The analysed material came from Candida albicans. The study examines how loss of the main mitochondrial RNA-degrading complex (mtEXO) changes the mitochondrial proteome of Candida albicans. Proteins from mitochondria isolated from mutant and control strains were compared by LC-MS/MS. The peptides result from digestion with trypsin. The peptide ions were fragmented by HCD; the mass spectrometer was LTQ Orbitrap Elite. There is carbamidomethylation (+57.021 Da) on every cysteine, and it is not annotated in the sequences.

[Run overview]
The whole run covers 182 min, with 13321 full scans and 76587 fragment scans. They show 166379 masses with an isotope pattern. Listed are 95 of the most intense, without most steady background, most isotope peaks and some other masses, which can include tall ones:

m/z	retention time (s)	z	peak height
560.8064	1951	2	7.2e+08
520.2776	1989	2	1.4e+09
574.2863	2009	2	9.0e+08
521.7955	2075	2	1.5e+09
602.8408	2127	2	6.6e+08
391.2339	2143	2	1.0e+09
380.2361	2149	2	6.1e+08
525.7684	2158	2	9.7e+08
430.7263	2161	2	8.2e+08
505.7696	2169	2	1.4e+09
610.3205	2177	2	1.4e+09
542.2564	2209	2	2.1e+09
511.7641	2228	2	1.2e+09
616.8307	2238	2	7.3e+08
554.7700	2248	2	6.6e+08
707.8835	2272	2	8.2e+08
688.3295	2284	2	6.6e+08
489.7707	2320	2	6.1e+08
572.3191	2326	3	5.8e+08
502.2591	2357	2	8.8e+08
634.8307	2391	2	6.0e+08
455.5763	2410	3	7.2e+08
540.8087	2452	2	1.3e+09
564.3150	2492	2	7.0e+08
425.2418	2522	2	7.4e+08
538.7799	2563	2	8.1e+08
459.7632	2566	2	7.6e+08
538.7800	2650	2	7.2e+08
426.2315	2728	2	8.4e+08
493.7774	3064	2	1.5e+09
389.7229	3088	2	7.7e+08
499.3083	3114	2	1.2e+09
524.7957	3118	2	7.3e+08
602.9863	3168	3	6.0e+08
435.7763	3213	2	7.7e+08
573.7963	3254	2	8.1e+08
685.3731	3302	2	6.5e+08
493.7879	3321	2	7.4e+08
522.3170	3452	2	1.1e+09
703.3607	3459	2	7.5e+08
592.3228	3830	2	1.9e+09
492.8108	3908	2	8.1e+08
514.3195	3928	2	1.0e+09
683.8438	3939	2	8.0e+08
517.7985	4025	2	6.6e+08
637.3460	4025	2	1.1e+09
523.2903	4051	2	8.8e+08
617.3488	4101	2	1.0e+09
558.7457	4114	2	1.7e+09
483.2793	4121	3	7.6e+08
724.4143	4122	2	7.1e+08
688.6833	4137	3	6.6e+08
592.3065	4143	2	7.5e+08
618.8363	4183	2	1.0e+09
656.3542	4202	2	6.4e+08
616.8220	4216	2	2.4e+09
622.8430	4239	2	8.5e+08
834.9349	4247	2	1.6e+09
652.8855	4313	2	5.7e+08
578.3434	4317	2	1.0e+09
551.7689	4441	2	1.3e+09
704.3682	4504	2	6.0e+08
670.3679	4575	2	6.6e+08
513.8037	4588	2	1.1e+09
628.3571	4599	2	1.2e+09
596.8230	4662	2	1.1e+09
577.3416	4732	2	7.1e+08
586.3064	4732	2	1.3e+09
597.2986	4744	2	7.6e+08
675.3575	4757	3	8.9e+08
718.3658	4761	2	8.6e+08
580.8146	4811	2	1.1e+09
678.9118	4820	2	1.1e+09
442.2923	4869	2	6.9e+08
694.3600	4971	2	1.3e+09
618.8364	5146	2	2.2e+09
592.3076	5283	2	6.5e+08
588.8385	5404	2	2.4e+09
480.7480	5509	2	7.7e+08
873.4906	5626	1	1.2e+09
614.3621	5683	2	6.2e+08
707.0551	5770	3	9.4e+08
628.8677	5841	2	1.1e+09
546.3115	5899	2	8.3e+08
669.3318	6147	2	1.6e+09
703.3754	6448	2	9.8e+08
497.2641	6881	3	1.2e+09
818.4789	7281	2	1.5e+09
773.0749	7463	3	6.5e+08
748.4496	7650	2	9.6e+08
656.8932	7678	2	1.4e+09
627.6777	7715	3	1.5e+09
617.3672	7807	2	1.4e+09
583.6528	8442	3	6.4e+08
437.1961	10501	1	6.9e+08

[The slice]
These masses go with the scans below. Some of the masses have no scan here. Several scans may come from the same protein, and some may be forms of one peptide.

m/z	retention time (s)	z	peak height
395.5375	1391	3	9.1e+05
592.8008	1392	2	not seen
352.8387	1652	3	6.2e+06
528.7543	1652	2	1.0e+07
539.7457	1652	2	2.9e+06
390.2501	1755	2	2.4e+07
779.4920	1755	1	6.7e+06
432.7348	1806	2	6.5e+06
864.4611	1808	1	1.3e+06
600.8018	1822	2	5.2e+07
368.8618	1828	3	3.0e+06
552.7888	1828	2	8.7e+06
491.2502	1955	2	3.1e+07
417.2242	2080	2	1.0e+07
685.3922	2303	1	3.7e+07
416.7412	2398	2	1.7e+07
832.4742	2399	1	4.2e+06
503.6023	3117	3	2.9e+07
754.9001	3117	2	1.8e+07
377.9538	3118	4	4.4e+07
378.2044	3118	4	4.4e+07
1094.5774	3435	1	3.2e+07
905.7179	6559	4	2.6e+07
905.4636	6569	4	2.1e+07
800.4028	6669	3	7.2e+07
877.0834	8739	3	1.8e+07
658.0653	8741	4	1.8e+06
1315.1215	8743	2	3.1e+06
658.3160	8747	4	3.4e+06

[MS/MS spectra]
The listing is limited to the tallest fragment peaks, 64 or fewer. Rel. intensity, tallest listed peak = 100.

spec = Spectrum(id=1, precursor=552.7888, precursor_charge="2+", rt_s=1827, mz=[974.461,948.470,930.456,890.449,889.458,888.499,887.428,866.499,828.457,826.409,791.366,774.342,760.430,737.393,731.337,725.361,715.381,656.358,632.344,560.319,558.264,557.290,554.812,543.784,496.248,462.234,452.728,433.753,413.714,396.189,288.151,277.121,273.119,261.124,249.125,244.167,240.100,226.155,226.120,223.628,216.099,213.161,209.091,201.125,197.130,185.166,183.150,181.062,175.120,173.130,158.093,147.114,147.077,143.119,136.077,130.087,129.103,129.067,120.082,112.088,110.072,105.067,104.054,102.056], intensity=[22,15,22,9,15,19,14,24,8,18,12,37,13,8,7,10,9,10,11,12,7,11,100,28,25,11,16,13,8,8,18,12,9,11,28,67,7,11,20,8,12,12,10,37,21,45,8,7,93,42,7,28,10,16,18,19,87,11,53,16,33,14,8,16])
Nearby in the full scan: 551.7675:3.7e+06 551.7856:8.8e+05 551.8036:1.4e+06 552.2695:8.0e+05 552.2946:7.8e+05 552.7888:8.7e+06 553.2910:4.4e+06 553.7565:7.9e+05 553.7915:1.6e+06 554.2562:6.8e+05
Peak annotations:
175.120  y1
288.151  y4++
791.366  y6
396.189  y6++
452.728  y7++
496.248  y8++
201.125  b2
930.456  b8
158.093  y1-NH3
273.119  y2-NH3
557.290  y4-H2O
558.264  y4-NH3
774.342  y6-NH3
887.428  y7-NH3
974.461  y8-NH3
173.130  a2
543.784  p-H2O++
102.056  immonium E
112.088  immonium R-NH3
Call: LSISEERDR [almost certain, 99%]

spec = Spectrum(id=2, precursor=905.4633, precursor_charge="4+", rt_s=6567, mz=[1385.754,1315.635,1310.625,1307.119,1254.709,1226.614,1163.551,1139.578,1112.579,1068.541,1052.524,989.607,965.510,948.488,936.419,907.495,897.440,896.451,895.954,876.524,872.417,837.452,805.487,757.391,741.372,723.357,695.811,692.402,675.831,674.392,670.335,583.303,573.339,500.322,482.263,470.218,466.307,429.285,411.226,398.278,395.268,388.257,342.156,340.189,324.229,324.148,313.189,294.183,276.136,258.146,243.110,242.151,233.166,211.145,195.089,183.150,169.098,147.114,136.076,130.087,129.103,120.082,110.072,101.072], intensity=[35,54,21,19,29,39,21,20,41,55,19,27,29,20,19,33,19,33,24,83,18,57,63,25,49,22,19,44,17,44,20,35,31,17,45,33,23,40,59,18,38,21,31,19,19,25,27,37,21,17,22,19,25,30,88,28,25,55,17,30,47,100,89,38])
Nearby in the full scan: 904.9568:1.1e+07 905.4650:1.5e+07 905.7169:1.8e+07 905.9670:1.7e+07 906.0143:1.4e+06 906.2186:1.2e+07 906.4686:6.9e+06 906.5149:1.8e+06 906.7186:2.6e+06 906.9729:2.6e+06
Peak annotations:
147.114  y1
388.257  y3
573.339  y5
674.392  y6
837.452  y7
965.510  y8
1112.579  y9
1315.635  y22++
169.098  b2
411.226  b4
482.263  b5
692.402  b7
805.487  b8
876.524  b9
989.607  b10
129.103  y1-H2O
130.087  y1-NH3
258.146  y2-NH3
948.488  y8-NH3
1307.119  y22-NH3++
1254.709  b13-H2O
183.150  PL-CO internal
211.145  PL internal
242.151  QL internal
276.136  QF internal
324.229  PIL internal
340.189  PLE internal
395.268  APIL internal
101.072  immonium Q
110.072  immonium H
120.082  immonium F
136.076  immonium Y
Call: APLEAPILAIPGENNTHQQQQQQFQYTGQLQK [highly likely, 90%]

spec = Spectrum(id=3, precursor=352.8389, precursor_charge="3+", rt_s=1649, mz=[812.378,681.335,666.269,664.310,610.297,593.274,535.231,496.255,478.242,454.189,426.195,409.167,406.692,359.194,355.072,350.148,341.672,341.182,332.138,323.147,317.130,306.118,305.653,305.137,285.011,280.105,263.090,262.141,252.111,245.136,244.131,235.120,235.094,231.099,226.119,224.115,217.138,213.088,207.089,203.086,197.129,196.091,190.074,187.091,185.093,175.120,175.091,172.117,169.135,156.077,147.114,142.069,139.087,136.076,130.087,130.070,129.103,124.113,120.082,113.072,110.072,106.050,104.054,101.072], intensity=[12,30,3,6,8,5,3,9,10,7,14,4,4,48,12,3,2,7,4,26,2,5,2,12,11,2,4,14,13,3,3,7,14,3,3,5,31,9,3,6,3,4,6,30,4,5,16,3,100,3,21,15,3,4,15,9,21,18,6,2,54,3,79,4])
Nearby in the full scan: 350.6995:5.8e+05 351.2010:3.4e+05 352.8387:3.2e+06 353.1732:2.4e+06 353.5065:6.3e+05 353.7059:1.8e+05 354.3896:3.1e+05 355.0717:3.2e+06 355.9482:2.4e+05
Peak annotations:
147.114  y1
262.141  y2
359.194  y3
496.255  y4
610.297  y5
305.653  y5++
681.335  y6
812.378  y7
406.692  y7++
245.136  b2
129.103  y1-H2O
130.087  y1-NH3
244.131  y2-H2O
341.182  y3-H2O
478.242  y4-H2O
593.274  y5-NH3
664.310  y6-NH3
217.138  a2
175.091  MA-CO internal
185.093  PD-CO internal
203.086  MA internal
213.088  PD internal
224.115  NH-CO internal
235.094  MM-CO internal
235.120  HP internal
252.111  NH internal
263.090  MM internal
317.130  MAN internal
323.147  ANH internal
350.148  HPD internal
454.189  MANH internal
104.054  immonium M
110.072  immonium H
Call: LMMANHPDK [almost certain, 99%]

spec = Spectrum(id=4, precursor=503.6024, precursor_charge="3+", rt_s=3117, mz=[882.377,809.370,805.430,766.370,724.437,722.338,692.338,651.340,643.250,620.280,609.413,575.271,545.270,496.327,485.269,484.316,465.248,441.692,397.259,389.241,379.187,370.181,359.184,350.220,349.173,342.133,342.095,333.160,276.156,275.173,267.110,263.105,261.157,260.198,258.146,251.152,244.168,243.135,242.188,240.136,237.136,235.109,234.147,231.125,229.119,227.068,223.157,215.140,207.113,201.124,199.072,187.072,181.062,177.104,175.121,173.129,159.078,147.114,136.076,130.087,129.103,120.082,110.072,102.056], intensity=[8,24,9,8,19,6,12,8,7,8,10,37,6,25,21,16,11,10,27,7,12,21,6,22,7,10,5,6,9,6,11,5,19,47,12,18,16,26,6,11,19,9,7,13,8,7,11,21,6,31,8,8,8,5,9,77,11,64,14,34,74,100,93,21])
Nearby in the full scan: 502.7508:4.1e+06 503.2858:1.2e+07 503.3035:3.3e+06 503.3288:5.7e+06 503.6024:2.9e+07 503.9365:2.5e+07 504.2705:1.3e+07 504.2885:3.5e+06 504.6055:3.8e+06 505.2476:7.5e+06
Peak annotations:
147.114  y1
260.198  y2
397.259  y3
496.327  y4
609.413  y5
724.437  y6
258.146  b2
129.103  y1-H2O
130.087  y1-NH3
242.188  y2-H2O
240.136  b2-H2O
620.280  b6-H2O
882.377  b8-H2O
441.692  b8-H2O++
102.056  a1
159.078  EG-CO internal
187.072  EG internal
201.124  DL-CO internal
223.157  HI-CO internal
229.119  DL internal
235.109  FD-CO internal
237.136  VH internal
251.152  HI internal
263.105  FD internal
267.110  HE internal
350.220  LVH internal
465.248  DLVH internal
110.072  immonium H
120.082  immonium F
Call: EKHEGGFDLVHIK [almost certain, 99%]

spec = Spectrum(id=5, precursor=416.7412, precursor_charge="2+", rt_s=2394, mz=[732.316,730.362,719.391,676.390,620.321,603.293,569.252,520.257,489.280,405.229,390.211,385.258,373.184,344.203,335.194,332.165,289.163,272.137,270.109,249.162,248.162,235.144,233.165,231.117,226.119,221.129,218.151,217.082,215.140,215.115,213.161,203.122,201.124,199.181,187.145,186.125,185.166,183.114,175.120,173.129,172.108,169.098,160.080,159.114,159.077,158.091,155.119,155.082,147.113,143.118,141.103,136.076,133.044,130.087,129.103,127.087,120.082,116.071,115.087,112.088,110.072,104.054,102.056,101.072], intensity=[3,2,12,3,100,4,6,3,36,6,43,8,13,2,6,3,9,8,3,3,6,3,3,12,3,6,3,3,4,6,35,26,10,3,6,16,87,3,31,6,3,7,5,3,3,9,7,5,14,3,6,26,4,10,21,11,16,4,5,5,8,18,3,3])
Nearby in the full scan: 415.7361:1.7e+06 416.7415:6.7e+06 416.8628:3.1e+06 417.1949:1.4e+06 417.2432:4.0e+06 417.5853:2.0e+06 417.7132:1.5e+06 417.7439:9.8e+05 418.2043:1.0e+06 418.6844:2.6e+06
Peak annotations:
175.120  y1
289.163  y3
390.211  y4
489.280  y5
620.321  y6
719.391  y7
213.161  b2
344.203  b3
158.091  y1-NH3
215.115  y2-NH3
272.137  y3-NH3
373.184  y4-NH3
603.293  y6-NH3
185.166  a2
159.077  TG internal
173.129  VT-CO internal
183.114  VT-H2O internal
201.124  VT internal
203.122  VM-CO internal
231.117  VM internal
332.165  MVT internal
104.054  immonium M
112.088  immonium R-NH3
Call: LVMVTGGR [almost certain, 99%]

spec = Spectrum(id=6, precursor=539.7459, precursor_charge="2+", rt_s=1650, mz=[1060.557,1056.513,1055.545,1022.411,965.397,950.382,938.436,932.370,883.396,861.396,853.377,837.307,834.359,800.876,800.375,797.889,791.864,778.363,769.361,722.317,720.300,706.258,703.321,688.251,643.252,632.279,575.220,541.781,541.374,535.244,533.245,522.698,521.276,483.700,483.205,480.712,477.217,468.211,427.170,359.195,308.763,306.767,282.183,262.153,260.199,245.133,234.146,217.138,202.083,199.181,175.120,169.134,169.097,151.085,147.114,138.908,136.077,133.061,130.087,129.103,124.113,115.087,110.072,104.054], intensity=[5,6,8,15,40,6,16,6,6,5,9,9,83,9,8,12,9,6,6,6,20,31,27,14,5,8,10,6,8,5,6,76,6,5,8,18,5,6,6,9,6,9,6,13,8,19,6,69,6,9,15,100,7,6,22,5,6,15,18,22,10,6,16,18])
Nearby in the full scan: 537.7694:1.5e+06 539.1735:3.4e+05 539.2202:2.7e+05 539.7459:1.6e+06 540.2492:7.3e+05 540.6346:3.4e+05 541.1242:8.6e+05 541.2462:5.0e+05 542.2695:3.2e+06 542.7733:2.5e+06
Peak annotations: -
Call: none found

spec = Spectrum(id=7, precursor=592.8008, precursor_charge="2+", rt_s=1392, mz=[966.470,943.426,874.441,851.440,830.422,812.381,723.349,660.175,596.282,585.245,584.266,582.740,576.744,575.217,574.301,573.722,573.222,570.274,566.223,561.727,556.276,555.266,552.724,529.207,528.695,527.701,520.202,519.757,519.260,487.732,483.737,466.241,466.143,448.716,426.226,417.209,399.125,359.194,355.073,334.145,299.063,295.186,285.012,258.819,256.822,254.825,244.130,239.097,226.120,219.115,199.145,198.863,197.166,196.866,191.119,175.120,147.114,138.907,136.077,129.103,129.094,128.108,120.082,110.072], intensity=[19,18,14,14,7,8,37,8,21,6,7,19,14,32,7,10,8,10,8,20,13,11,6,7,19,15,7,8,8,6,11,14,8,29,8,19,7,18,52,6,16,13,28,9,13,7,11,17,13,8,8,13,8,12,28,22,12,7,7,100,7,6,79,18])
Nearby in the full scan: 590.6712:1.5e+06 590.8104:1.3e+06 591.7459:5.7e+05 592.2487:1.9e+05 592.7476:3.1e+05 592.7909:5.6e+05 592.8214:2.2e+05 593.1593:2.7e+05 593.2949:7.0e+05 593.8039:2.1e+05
Against scan 3, this peptide measures about 128.09 Da heavier. Recurring here: that scan's y1, y3 and y7.
Peak annotations:
147.114  y1
359.194  y3
812.381  y7
943.426  y8
129.103  y1-H2O
244.130  y2-H2O
110.072  immonium H
Call: KLMMANHPDK [highly likely, 90%]

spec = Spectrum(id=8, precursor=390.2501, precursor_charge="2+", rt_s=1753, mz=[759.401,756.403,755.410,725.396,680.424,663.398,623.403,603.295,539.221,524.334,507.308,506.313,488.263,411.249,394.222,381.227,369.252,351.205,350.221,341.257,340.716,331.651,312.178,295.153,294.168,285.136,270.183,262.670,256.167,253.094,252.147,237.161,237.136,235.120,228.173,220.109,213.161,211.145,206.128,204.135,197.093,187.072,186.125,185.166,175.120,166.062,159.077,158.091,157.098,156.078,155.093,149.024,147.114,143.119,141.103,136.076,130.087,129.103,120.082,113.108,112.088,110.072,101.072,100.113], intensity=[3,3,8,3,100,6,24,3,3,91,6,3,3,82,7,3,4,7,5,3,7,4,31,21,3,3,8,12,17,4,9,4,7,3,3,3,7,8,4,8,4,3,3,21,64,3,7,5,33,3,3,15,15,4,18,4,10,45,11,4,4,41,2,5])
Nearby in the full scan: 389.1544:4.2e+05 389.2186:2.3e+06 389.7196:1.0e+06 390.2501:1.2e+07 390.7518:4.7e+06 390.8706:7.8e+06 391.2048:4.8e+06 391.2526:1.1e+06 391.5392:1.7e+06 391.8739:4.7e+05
Peak annotations:
175.120  y1
312.178  y2
411.249  y3
524.334  y4
262.670  y4++
623.403  y5
680.424  y6
340.716  y6++
157.098  b2
256.167  b3
369.252  b4
158.091  y1-NH3
294.168  y2-H2O
295.153  y2-NH3
394.222  y3-NH3
507.308  y4-NH3
663.398  y6-NH3
129.103  a2
228.173  a3
341.257  a4
185.166  VI-CO internal
213.161  VI internal
237.136  VH internal
270.183  GVI internal
350.221  IVH internal
110.072  immonium H
112.088  immonium R-NH3
Call: VGVIVHR [almost certain, 99%]

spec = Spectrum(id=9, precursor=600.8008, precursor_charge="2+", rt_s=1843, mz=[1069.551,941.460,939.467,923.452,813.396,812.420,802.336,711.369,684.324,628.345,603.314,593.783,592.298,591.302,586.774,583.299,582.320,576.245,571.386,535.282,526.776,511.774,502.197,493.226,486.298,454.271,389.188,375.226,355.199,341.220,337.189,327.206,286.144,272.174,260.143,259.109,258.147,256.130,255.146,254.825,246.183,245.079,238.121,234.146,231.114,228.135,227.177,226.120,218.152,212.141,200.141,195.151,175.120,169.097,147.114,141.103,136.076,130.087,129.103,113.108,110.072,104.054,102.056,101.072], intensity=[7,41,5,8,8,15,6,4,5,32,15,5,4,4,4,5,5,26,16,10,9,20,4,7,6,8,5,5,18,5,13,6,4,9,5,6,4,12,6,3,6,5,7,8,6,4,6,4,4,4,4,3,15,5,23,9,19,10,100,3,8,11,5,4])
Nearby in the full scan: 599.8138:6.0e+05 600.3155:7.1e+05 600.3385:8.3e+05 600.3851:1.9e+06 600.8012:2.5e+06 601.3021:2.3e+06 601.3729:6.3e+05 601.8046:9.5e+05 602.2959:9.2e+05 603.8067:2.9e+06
Peak annotations:
147.114  y1
591.302  b5
939.467  b8
129.103  y1-H2O
130.087  y1-NH3
104.054  immonium M
110.072  immonium H
Call: KLMM(+15.99)ANHPDK [less likely, 30%] / KLM(+15.99)MANHPDK [less likely, 25%]

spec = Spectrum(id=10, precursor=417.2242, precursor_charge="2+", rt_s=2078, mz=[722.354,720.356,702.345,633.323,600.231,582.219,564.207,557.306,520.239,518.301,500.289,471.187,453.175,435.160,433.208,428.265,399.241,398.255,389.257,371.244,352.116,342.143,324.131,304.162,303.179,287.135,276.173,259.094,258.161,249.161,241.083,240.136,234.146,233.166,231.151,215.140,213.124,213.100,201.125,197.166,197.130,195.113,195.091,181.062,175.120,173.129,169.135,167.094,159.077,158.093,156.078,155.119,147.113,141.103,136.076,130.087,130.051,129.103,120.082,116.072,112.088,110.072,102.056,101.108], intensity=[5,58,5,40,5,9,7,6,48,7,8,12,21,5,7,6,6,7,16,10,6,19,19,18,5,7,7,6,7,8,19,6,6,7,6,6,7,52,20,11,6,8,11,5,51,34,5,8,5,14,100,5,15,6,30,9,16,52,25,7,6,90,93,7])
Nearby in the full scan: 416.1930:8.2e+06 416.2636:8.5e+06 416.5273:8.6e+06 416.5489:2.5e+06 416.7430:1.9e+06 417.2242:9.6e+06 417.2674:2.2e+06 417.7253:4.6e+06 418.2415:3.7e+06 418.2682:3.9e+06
Compared with scan 1, the neutral mass is about 271.13 Da lighter. Recurring here: scan 1's b2 and y1. Moved by the same mass: that scan's y6 to 520.239 (y4 here).
Peak annotations:
175.120  y1
304.162  y2
433.208  y3
520.239  y4
633.323  y5
720.356  y6
201.125  b2
158.093  y1-NH3
287.135  y2-NH3
702.345  y6-H2O
173.129  a2
102.056  immonium E
112.088  immonium R-NH3
Call: LSISEER [almost certain, 98%]
Probably co-isolated: KFLEEEEEGH (3+, m/z 416.19): y1 156.078, y2 213.100, b2 276.173, y3 342.143, b3 389.257, y4 471.187, b4 518.301, y5 600.231

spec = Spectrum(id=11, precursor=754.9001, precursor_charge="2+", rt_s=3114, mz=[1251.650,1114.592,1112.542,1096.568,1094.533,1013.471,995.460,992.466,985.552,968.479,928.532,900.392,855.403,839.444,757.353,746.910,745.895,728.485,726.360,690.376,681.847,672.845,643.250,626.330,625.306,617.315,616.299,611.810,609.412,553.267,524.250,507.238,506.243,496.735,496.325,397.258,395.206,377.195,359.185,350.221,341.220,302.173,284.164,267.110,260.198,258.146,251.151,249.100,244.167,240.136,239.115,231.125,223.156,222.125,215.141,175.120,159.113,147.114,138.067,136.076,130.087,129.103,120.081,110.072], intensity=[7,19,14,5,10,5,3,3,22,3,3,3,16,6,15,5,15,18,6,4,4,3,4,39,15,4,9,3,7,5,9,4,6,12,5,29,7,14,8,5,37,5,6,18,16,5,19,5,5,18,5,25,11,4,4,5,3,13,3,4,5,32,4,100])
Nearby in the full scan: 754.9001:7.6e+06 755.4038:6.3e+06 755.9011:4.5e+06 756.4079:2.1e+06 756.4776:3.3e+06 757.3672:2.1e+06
Same neutral mass as scan 4, at another charge and at about the same time. Recurring here: that scan's b2, y1, y2, y3, y4 and y5.
Peak annotations:
147.114  y1
260.198  y2
397.258  y3
496.325  y4
609.412  y5
928.532  y8
985.552  y9
1114.592  y10
1251.650  y11
626.330  y11++
690.376  y12++
258.146  b2
395.206  b3
524.250  b4
900.392  b8
1013.471  b9
507.238  b9++
1112.542  b10
625.306  b11++
681.847  b12++
129.103  y1-H2O
130.087  y1-NH3
240.136  b2-H2O
377.195  b3-H2O
506.243  b4-H2O
995.460  b9-H2O
1094.533  b10-H2O
616.299  b11-H2O++
672.845  b12-H2O++
745.895  p-H2O++
223.156  HI-CO internal
239.115  HE-CO internal
249.100  HE-H2O internal
251.151  HI internal
267.110  HE internal
350.221  LVH internal
110.072  immonium H
120.081  immonium F
Call: EKHEGGFDLVHIK [almost certain, 99%]

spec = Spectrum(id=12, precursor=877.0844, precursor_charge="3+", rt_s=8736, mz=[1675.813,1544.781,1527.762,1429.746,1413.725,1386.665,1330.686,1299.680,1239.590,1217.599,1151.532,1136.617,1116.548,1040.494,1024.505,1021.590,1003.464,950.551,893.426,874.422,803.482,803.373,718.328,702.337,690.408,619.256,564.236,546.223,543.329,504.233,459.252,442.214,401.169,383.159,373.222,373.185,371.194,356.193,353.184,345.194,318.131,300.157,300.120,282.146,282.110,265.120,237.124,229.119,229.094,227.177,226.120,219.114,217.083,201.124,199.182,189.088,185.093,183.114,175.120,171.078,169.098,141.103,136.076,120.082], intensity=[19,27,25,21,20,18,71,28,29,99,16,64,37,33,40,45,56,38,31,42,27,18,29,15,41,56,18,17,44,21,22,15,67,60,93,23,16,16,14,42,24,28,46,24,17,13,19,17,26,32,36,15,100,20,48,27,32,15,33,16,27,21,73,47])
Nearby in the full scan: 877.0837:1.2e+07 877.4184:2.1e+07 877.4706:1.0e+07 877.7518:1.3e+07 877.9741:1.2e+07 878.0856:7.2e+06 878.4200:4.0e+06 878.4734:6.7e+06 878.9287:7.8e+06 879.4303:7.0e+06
Peak annotations:
175.120  y1
459.252  y3
702.337  y5
874.422  y7
1003.464  y8
1116.548  y9
1217.599  y10
1330.686  y11
1429.746  y12
1544.781  y13
1675.813  y14
1024.505  y18++
217.083  b2
318.131  b3
1527.762  y13-NH3
300.120  b3-H2O
401.169  b4-H2O
564.236  b5-H2O
189.088  a2
141.103  PA-CO internal
169.098  PA internal
226.120  PAG internal
237.124  TY-CO internal
265.120  TY internal
504.233  PAGFM internal
619.256  PAGFMD internal
120.082  immonium F
136.076  immonium Y
Call: TDTTYPAGFMDVITLEATNEHFR [almost certain, 99%]
Probably co-isolated: ILNNYDAFLFGIPTR (2+, m/z 877.47): b2 227.177, y3 373.222, y5 543.329, y7 803.482, y8 950.551, y9 1021.590, y10 1136.617, y11 1299.680, y12 1413.725

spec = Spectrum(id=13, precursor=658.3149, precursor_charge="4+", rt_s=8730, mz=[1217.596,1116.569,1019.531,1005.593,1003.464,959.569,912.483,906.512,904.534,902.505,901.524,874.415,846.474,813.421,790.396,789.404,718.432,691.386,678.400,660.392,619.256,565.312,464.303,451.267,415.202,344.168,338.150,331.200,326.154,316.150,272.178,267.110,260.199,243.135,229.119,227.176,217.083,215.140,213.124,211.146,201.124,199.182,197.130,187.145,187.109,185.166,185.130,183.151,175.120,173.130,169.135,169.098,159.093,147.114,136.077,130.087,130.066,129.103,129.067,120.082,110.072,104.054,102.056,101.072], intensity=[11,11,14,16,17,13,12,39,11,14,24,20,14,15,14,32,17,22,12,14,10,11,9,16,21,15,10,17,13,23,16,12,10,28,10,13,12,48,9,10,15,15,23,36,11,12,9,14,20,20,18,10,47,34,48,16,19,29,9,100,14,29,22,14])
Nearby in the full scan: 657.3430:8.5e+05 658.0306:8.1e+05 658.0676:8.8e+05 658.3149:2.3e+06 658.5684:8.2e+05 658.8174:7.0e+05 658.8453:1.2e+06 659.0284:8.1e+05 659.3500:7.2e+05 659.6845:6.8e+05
Peak annotations:
175.120  y1
874.415  y7
1003.464  y8
1217.596  y10
217.083  b2
619.256  PAGFMD internal
102.056  immonium E
104.054  immonium M
110.072  immonium H
120.082  immonium F
136.077  immonium Y
Call: TDTTYPAGFMDVITLEATNEHFR picked at isotope +1 [about even, 60%]

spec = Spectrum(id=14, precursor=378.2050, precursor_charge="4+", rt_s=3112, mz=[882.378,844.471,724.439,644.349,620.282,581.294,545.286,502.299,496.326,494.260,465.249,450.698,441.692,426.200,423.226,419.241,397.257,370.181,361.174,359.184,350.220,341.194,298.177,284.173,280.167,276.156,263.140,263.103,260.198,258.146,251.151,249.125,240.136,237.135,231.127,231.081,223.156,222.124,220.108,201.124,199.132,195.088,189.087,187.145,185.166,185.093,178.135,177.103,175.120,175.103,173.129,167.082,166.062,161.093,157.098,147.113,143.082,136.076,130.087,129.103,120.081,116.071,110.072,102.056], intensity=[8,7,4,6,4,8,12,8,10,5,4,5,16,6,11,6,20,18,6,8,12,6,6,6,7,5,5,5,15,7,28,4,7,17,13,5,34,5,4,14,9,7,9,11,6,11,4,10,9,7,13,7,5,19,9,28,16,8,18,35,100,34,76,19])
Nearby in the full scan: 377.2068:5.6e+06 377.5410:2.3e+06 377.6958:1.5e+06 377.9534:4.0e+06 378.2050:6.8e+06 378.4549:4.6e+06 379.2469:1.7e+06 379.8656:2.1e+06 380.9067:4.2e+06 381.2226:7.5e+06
Peak annotations:
147.113  y1
260.198  y2
397.257  y3
199.132  y3++
496.326  y4
724.439  y6
258.146  b2
450.698  b8++
129.103  y1-H2O
130.087  y1-NH3
240.136  b2-H2O
620.282  b6-H2O
882.378  b8-H2O
441.692  b8-H2O++
102.056  a1
223.156  HI-CO internal
237.135  VH internal
251.151  HI internal
263.103  FD internal
350.220  LVH internal
465.249  DLVH internal
110.072  immonium H
120.081  immonium F
Call: EKHEGGFDLVHIK picked at isotope +1 [almost certain, 99%]

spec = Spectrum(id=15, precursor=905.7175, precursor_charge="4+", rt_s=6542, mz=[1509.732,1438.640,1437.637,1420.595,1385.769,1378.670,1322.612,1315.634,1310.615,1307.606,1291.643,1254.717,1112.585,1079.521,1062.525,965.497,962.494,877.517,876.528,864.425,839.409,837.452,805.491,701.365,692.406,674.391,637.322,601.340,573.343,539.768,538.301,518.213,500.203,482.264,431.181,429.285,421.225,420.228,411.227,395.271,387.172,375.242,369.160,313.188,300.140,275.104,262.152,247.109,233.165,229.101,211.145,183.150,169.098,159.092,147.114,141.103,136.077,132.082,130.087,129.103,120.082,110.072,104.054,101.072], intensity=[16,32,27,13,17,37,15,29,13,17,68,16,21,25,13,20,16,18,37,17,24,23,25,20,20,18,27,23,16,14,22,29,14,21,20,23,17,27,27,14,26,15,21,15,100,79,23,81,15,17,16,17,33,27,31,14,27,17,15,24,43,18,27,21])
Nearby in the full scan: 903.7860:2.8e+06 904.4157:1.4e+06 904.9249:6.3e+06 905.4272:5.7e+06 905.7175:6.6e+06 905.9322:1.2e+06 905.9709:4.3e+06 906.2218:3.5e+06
Peak annotations:
147.114  y1
573.343  y5
674.391  y6
837.452  y7
1112.585  y9
1315.634  y22++
169.098  b2
411.227  b4
482.264  b5
692.406  b7
805.491  b8
876.528  b9
129.103  y1-H2O
130.087  y1-NH3
1254.717  b13-H2O
141.103  a2
395.271  APIL internal
101.072  immonium Q
110.072  immonium H
120.082  immonium F
136.077  immonium Y
Call: APLEAPILAIPGENNTHQQQQQQFQYTGQLQK picked at isotope +1 [highly likely, 85%]

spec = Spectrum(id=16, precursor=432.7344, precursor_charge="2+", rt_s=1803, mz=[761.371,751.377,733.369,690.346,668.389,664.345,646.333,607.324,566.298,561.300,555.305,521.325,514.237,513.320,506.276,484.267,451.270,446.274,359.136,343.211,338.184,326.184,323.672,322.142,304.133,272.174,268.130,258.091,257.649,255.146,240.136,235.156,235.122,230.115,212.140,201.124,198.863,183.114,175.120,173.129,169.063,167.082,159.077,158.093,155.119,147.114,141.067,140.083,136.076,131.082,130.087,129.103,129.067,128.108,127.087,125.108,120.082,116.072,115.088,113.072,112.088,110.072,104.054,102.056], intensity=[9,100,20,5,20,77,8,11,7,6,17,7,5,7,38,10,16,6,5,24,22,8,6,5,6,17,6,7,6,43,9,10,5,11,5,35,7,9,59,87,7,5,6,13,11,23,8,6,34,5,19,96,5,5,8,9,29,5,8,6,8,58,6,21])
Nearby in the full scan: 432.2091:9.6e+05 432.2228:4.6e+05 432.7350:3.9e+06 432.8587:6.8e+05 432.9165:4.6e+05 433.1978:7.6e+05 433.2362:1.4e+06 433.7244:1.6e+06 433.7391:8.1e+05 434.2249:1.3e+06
Peak annotations:
175.120  y1
272.174  y2
343.211  y3
506.276  y4
607.324  y5
664.345  y6
751.377  y7
201.124  b2
690.346  b7
158.093  y1-NH3
255.146  y2-NH3
326.184  y3-NH3
646.333  y6-H2O
323.672  y6-H2O++
733.369  y7-H2O
183.114  b2-H2O
240.136  b3-H2O
173.129  a2
131.082  GT-CO internal
141.067  GT-H2O internal
159.077  GT internal
304.133  GTY-H2O internal
322.142  GTY internal
112.088  immonium R-NH3
136.076  immonium Y
Call: LSGTYAPR [almost certain, 99%]

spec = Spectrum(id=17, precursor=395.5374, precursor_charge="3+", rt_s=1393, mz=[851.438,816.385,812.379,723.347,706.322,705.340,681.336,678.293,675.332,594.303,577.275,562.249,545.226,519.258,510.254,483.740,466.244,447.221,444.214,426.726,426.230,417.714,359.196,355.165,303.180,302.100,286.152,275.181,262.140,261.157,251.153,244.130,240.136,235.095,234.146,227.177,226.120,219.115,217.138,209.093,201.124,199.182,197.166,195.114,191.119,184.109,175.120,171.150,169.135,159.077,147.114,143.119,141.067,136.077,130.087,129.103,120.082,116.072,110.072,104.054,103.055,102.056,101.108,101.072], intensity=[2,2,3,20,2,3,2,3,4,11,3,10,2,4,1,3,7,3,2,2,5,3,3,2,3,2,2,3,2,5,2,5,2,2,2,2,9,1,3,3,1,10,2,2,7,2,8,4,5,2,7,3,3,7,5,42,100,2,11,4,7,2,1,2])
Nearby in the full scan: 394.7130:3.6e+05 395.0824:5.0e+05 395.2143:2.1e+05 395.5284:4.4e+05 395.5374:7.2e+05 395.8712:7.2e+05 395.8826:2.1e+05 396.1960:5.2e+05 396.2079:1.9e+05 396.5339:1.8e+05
The same neutral mass as scan 7, at another charge and at about the same time. The peaks in common include scan 7's y1, y3 and y7.
Peak annotations:
147.114  y1
262.140  y2
359.196  y3
681.336  y6
812.379  y7
129.103  y1-H2O
130.087  y1-NH3
244.130  y2-H2O
101.108  a1
104.054  immonium M
110.072  immonium H
Call: KLMMANHPDK [highly likely, 90%]
Probably co-isolated: FADKEQYQR (3+, m/z 395.53): y1 175.120, b2 219.115, y2 303.180, y3 466.244, y4 594.303, y5 723.347, y6 851.438

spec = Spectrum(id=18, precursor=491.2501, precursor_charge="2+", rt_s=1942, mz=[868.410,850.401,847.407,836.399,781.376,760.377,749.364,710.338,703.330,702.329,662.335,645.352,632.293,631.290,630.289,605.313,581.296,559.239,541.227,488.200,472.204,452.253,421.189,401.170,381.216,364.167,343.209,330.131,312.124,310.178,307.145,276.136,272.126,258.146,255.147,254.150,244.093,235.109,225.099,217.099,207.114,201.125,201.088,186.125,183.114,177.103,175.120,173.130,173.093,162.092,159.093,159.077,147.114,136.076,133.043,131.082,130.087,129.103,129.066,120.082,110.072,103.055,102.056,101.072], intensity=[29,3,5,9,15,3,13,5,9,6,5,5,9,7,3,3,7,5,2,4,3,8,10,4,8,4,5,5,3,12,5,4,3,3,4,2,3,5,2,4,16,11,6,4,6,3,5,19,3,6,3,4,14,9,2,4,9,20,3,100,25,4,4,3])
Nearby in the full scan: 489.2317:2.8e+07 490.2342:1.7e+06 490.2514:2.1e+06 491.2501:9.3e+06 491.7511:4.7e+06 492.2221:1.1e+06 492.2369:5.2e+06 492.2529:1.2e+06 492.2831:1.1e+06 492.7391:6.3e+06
Peak annotations:
147.114  y1
310.178  y2
381.216  y3
452.253  y4
581.296  y5
710.338  y6
781.376  y7
868.410  y8
201.125  b2
129.103  y1-H2O
130.087  y1-NH3
850.401  y8-H2O
183.114  b2-H2O
254.150  b3-H2O
173.130  a2
272.126  EAA internal
312.124  AEE-H2O internal
330.131  AEE internal
401.170  AEEA internal
102.056  immonium E
136.076  immonium Y
Call: ISAEEAAYK [almost certain, 99%]

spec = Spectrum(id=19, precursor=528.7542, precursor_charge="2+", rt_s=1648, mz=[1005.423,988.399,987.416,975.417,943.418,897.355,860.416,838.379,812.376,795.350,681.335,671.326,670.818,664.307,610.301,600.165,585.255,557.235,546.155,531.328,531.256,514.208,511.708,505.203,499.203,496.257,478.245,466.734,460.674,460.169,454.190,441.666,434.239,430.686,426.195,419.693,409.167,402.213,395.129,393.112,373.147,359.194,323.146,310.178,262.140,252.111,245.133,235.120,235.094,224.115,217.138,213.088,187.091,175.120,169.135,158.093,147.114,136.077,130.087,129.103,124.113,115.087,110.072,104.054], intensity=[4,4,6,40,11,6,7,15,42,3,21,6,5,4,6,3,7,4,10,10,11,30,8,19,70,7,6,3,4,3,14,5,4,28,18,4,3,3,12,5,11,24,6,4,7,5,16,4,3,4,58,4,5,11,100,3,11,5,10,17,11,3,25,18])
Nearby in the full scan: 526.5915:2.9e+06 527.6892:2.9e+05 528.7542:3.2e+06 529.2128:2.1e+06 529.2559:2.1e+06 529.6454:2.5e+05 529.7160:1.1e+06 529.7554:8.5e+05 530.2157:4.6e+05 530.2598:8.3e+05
The same neutral mass as scan 3, in a different charge state and at about the same time. Shared peaks include scan 3's b2, y1, y2, y3, y4, y5, y6 and y7.
Peak annotations:
147.114  y1
262.140  y2
359.194  y3
496.257  y4
610.301  y5
681.335  y6
812.376  y7
943.418  y8
245.133  b2
129.103  y1-H2O
130.087  y1-NH3
478.245  y4-H2O
664.307  y6-NH3
795.350  y7-NH3
217.138  a2
323.146  ANH internal
454.190  MANH internal
104.054  immonium M
110.072  immonium H
Call: LMMANHPDK [almost certain, 99%]

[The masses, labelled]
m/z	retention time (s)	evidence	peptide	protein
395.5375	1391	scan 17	KLMMANHPDK	PAM18
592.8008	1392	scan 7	KLMMANHPDK	PAM18
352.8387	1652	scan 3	LMMANHPDK	PAM18
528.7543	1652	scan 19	LMMANHPDK	PAM18
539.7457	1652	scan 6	unknown	-
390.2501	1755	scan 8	VGVIVHR	RPS42 (or a close relative)
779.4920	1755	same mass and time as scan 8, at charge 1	VGVIVHR	RPS42 (or a close relative)
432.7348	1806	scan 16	LSGTYAPR	RPS42 (or a close relative)
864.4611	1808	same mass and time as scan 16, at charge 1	LSGTYAPR	RPS42 (or a close relative)
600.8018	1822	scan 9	KLMM(+15.99)ANHPDK (only a guess)	PAM18, if the peptide is right
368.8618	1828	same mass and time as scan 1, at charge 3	LSISEERDR	RPS42 (or a close relative)
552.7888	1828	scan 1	LSISEERDR	RPS42 (or a close relative)
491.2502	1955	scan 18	ISAEEAAYK	RPS42
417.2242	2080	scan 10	LSISEER	RPS42 (or a close relative)
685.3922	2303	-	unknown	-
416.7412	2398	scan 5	LVMVTGGR	RPS42 (or a close relative)
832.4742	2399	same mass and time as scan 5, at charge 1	LVMVTGGR	RPS42 (or a close relative)
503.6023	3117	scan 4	EKHEGGFDLVHIK	RPS42
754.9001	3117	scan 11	EKHEGGFDLVHIK	RPS42
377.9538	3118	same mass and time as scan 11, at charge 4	EKHEGGFDLVHIK	RPS42
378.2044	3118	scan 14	EKHEGGFDLVHIK picked at isotope +1	RPS42
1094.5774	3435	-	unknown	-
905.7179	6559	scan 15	APLEAPILAIPGENNTHQQQQQQFQYTGQLQK picked at isotope +1	PAM18
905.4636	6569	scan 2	APLEAPILAIPGENNTHQQQQQQFQYTGQLQK	PAM18
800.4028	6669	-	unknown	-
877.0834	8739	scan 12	TDTTYPAGFMDVITLEATNEHFR	RPS42 (or a close relative)
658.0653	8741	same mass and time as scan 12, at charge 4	TDTTYPAGFMDVITLEATNEHFR	RPS42 (or a close relative)
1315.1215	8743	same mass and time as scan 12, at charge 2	TDTTYPAGFMDVITLEATNEHFR	RPS42 (or a close relative)
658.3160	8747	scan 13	TDTTYPAGFMDVITLEATNEHFR picked at isotope +1 (uncertain)	RPS42 (or a close relative), if the peptide is right

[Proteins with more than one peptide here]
- Scans 1, 4, 5, 8, 10, 11, 12, 14, 16 and 18: 8 peptides of Small ribosomal subunit protein eS4 (RPS42, A0A1D8PCI6). These scans cover residues 23-30, 78-100, 114-122, 180-187, 192-211 and 247-255 of its 262 residues. 6 of the peptides could also come from a close relative. Scan 13 may belong here too.
- Scans 2, 3, 7, 15, 17 and 19: 3 peptides of Mitochondrial import inner membrane translocase subunit TIM14 (PAM18, Q59SI2). These scans cover residues 2-33 and 122-131 of its 157 residues. Scan 9 may belong here too.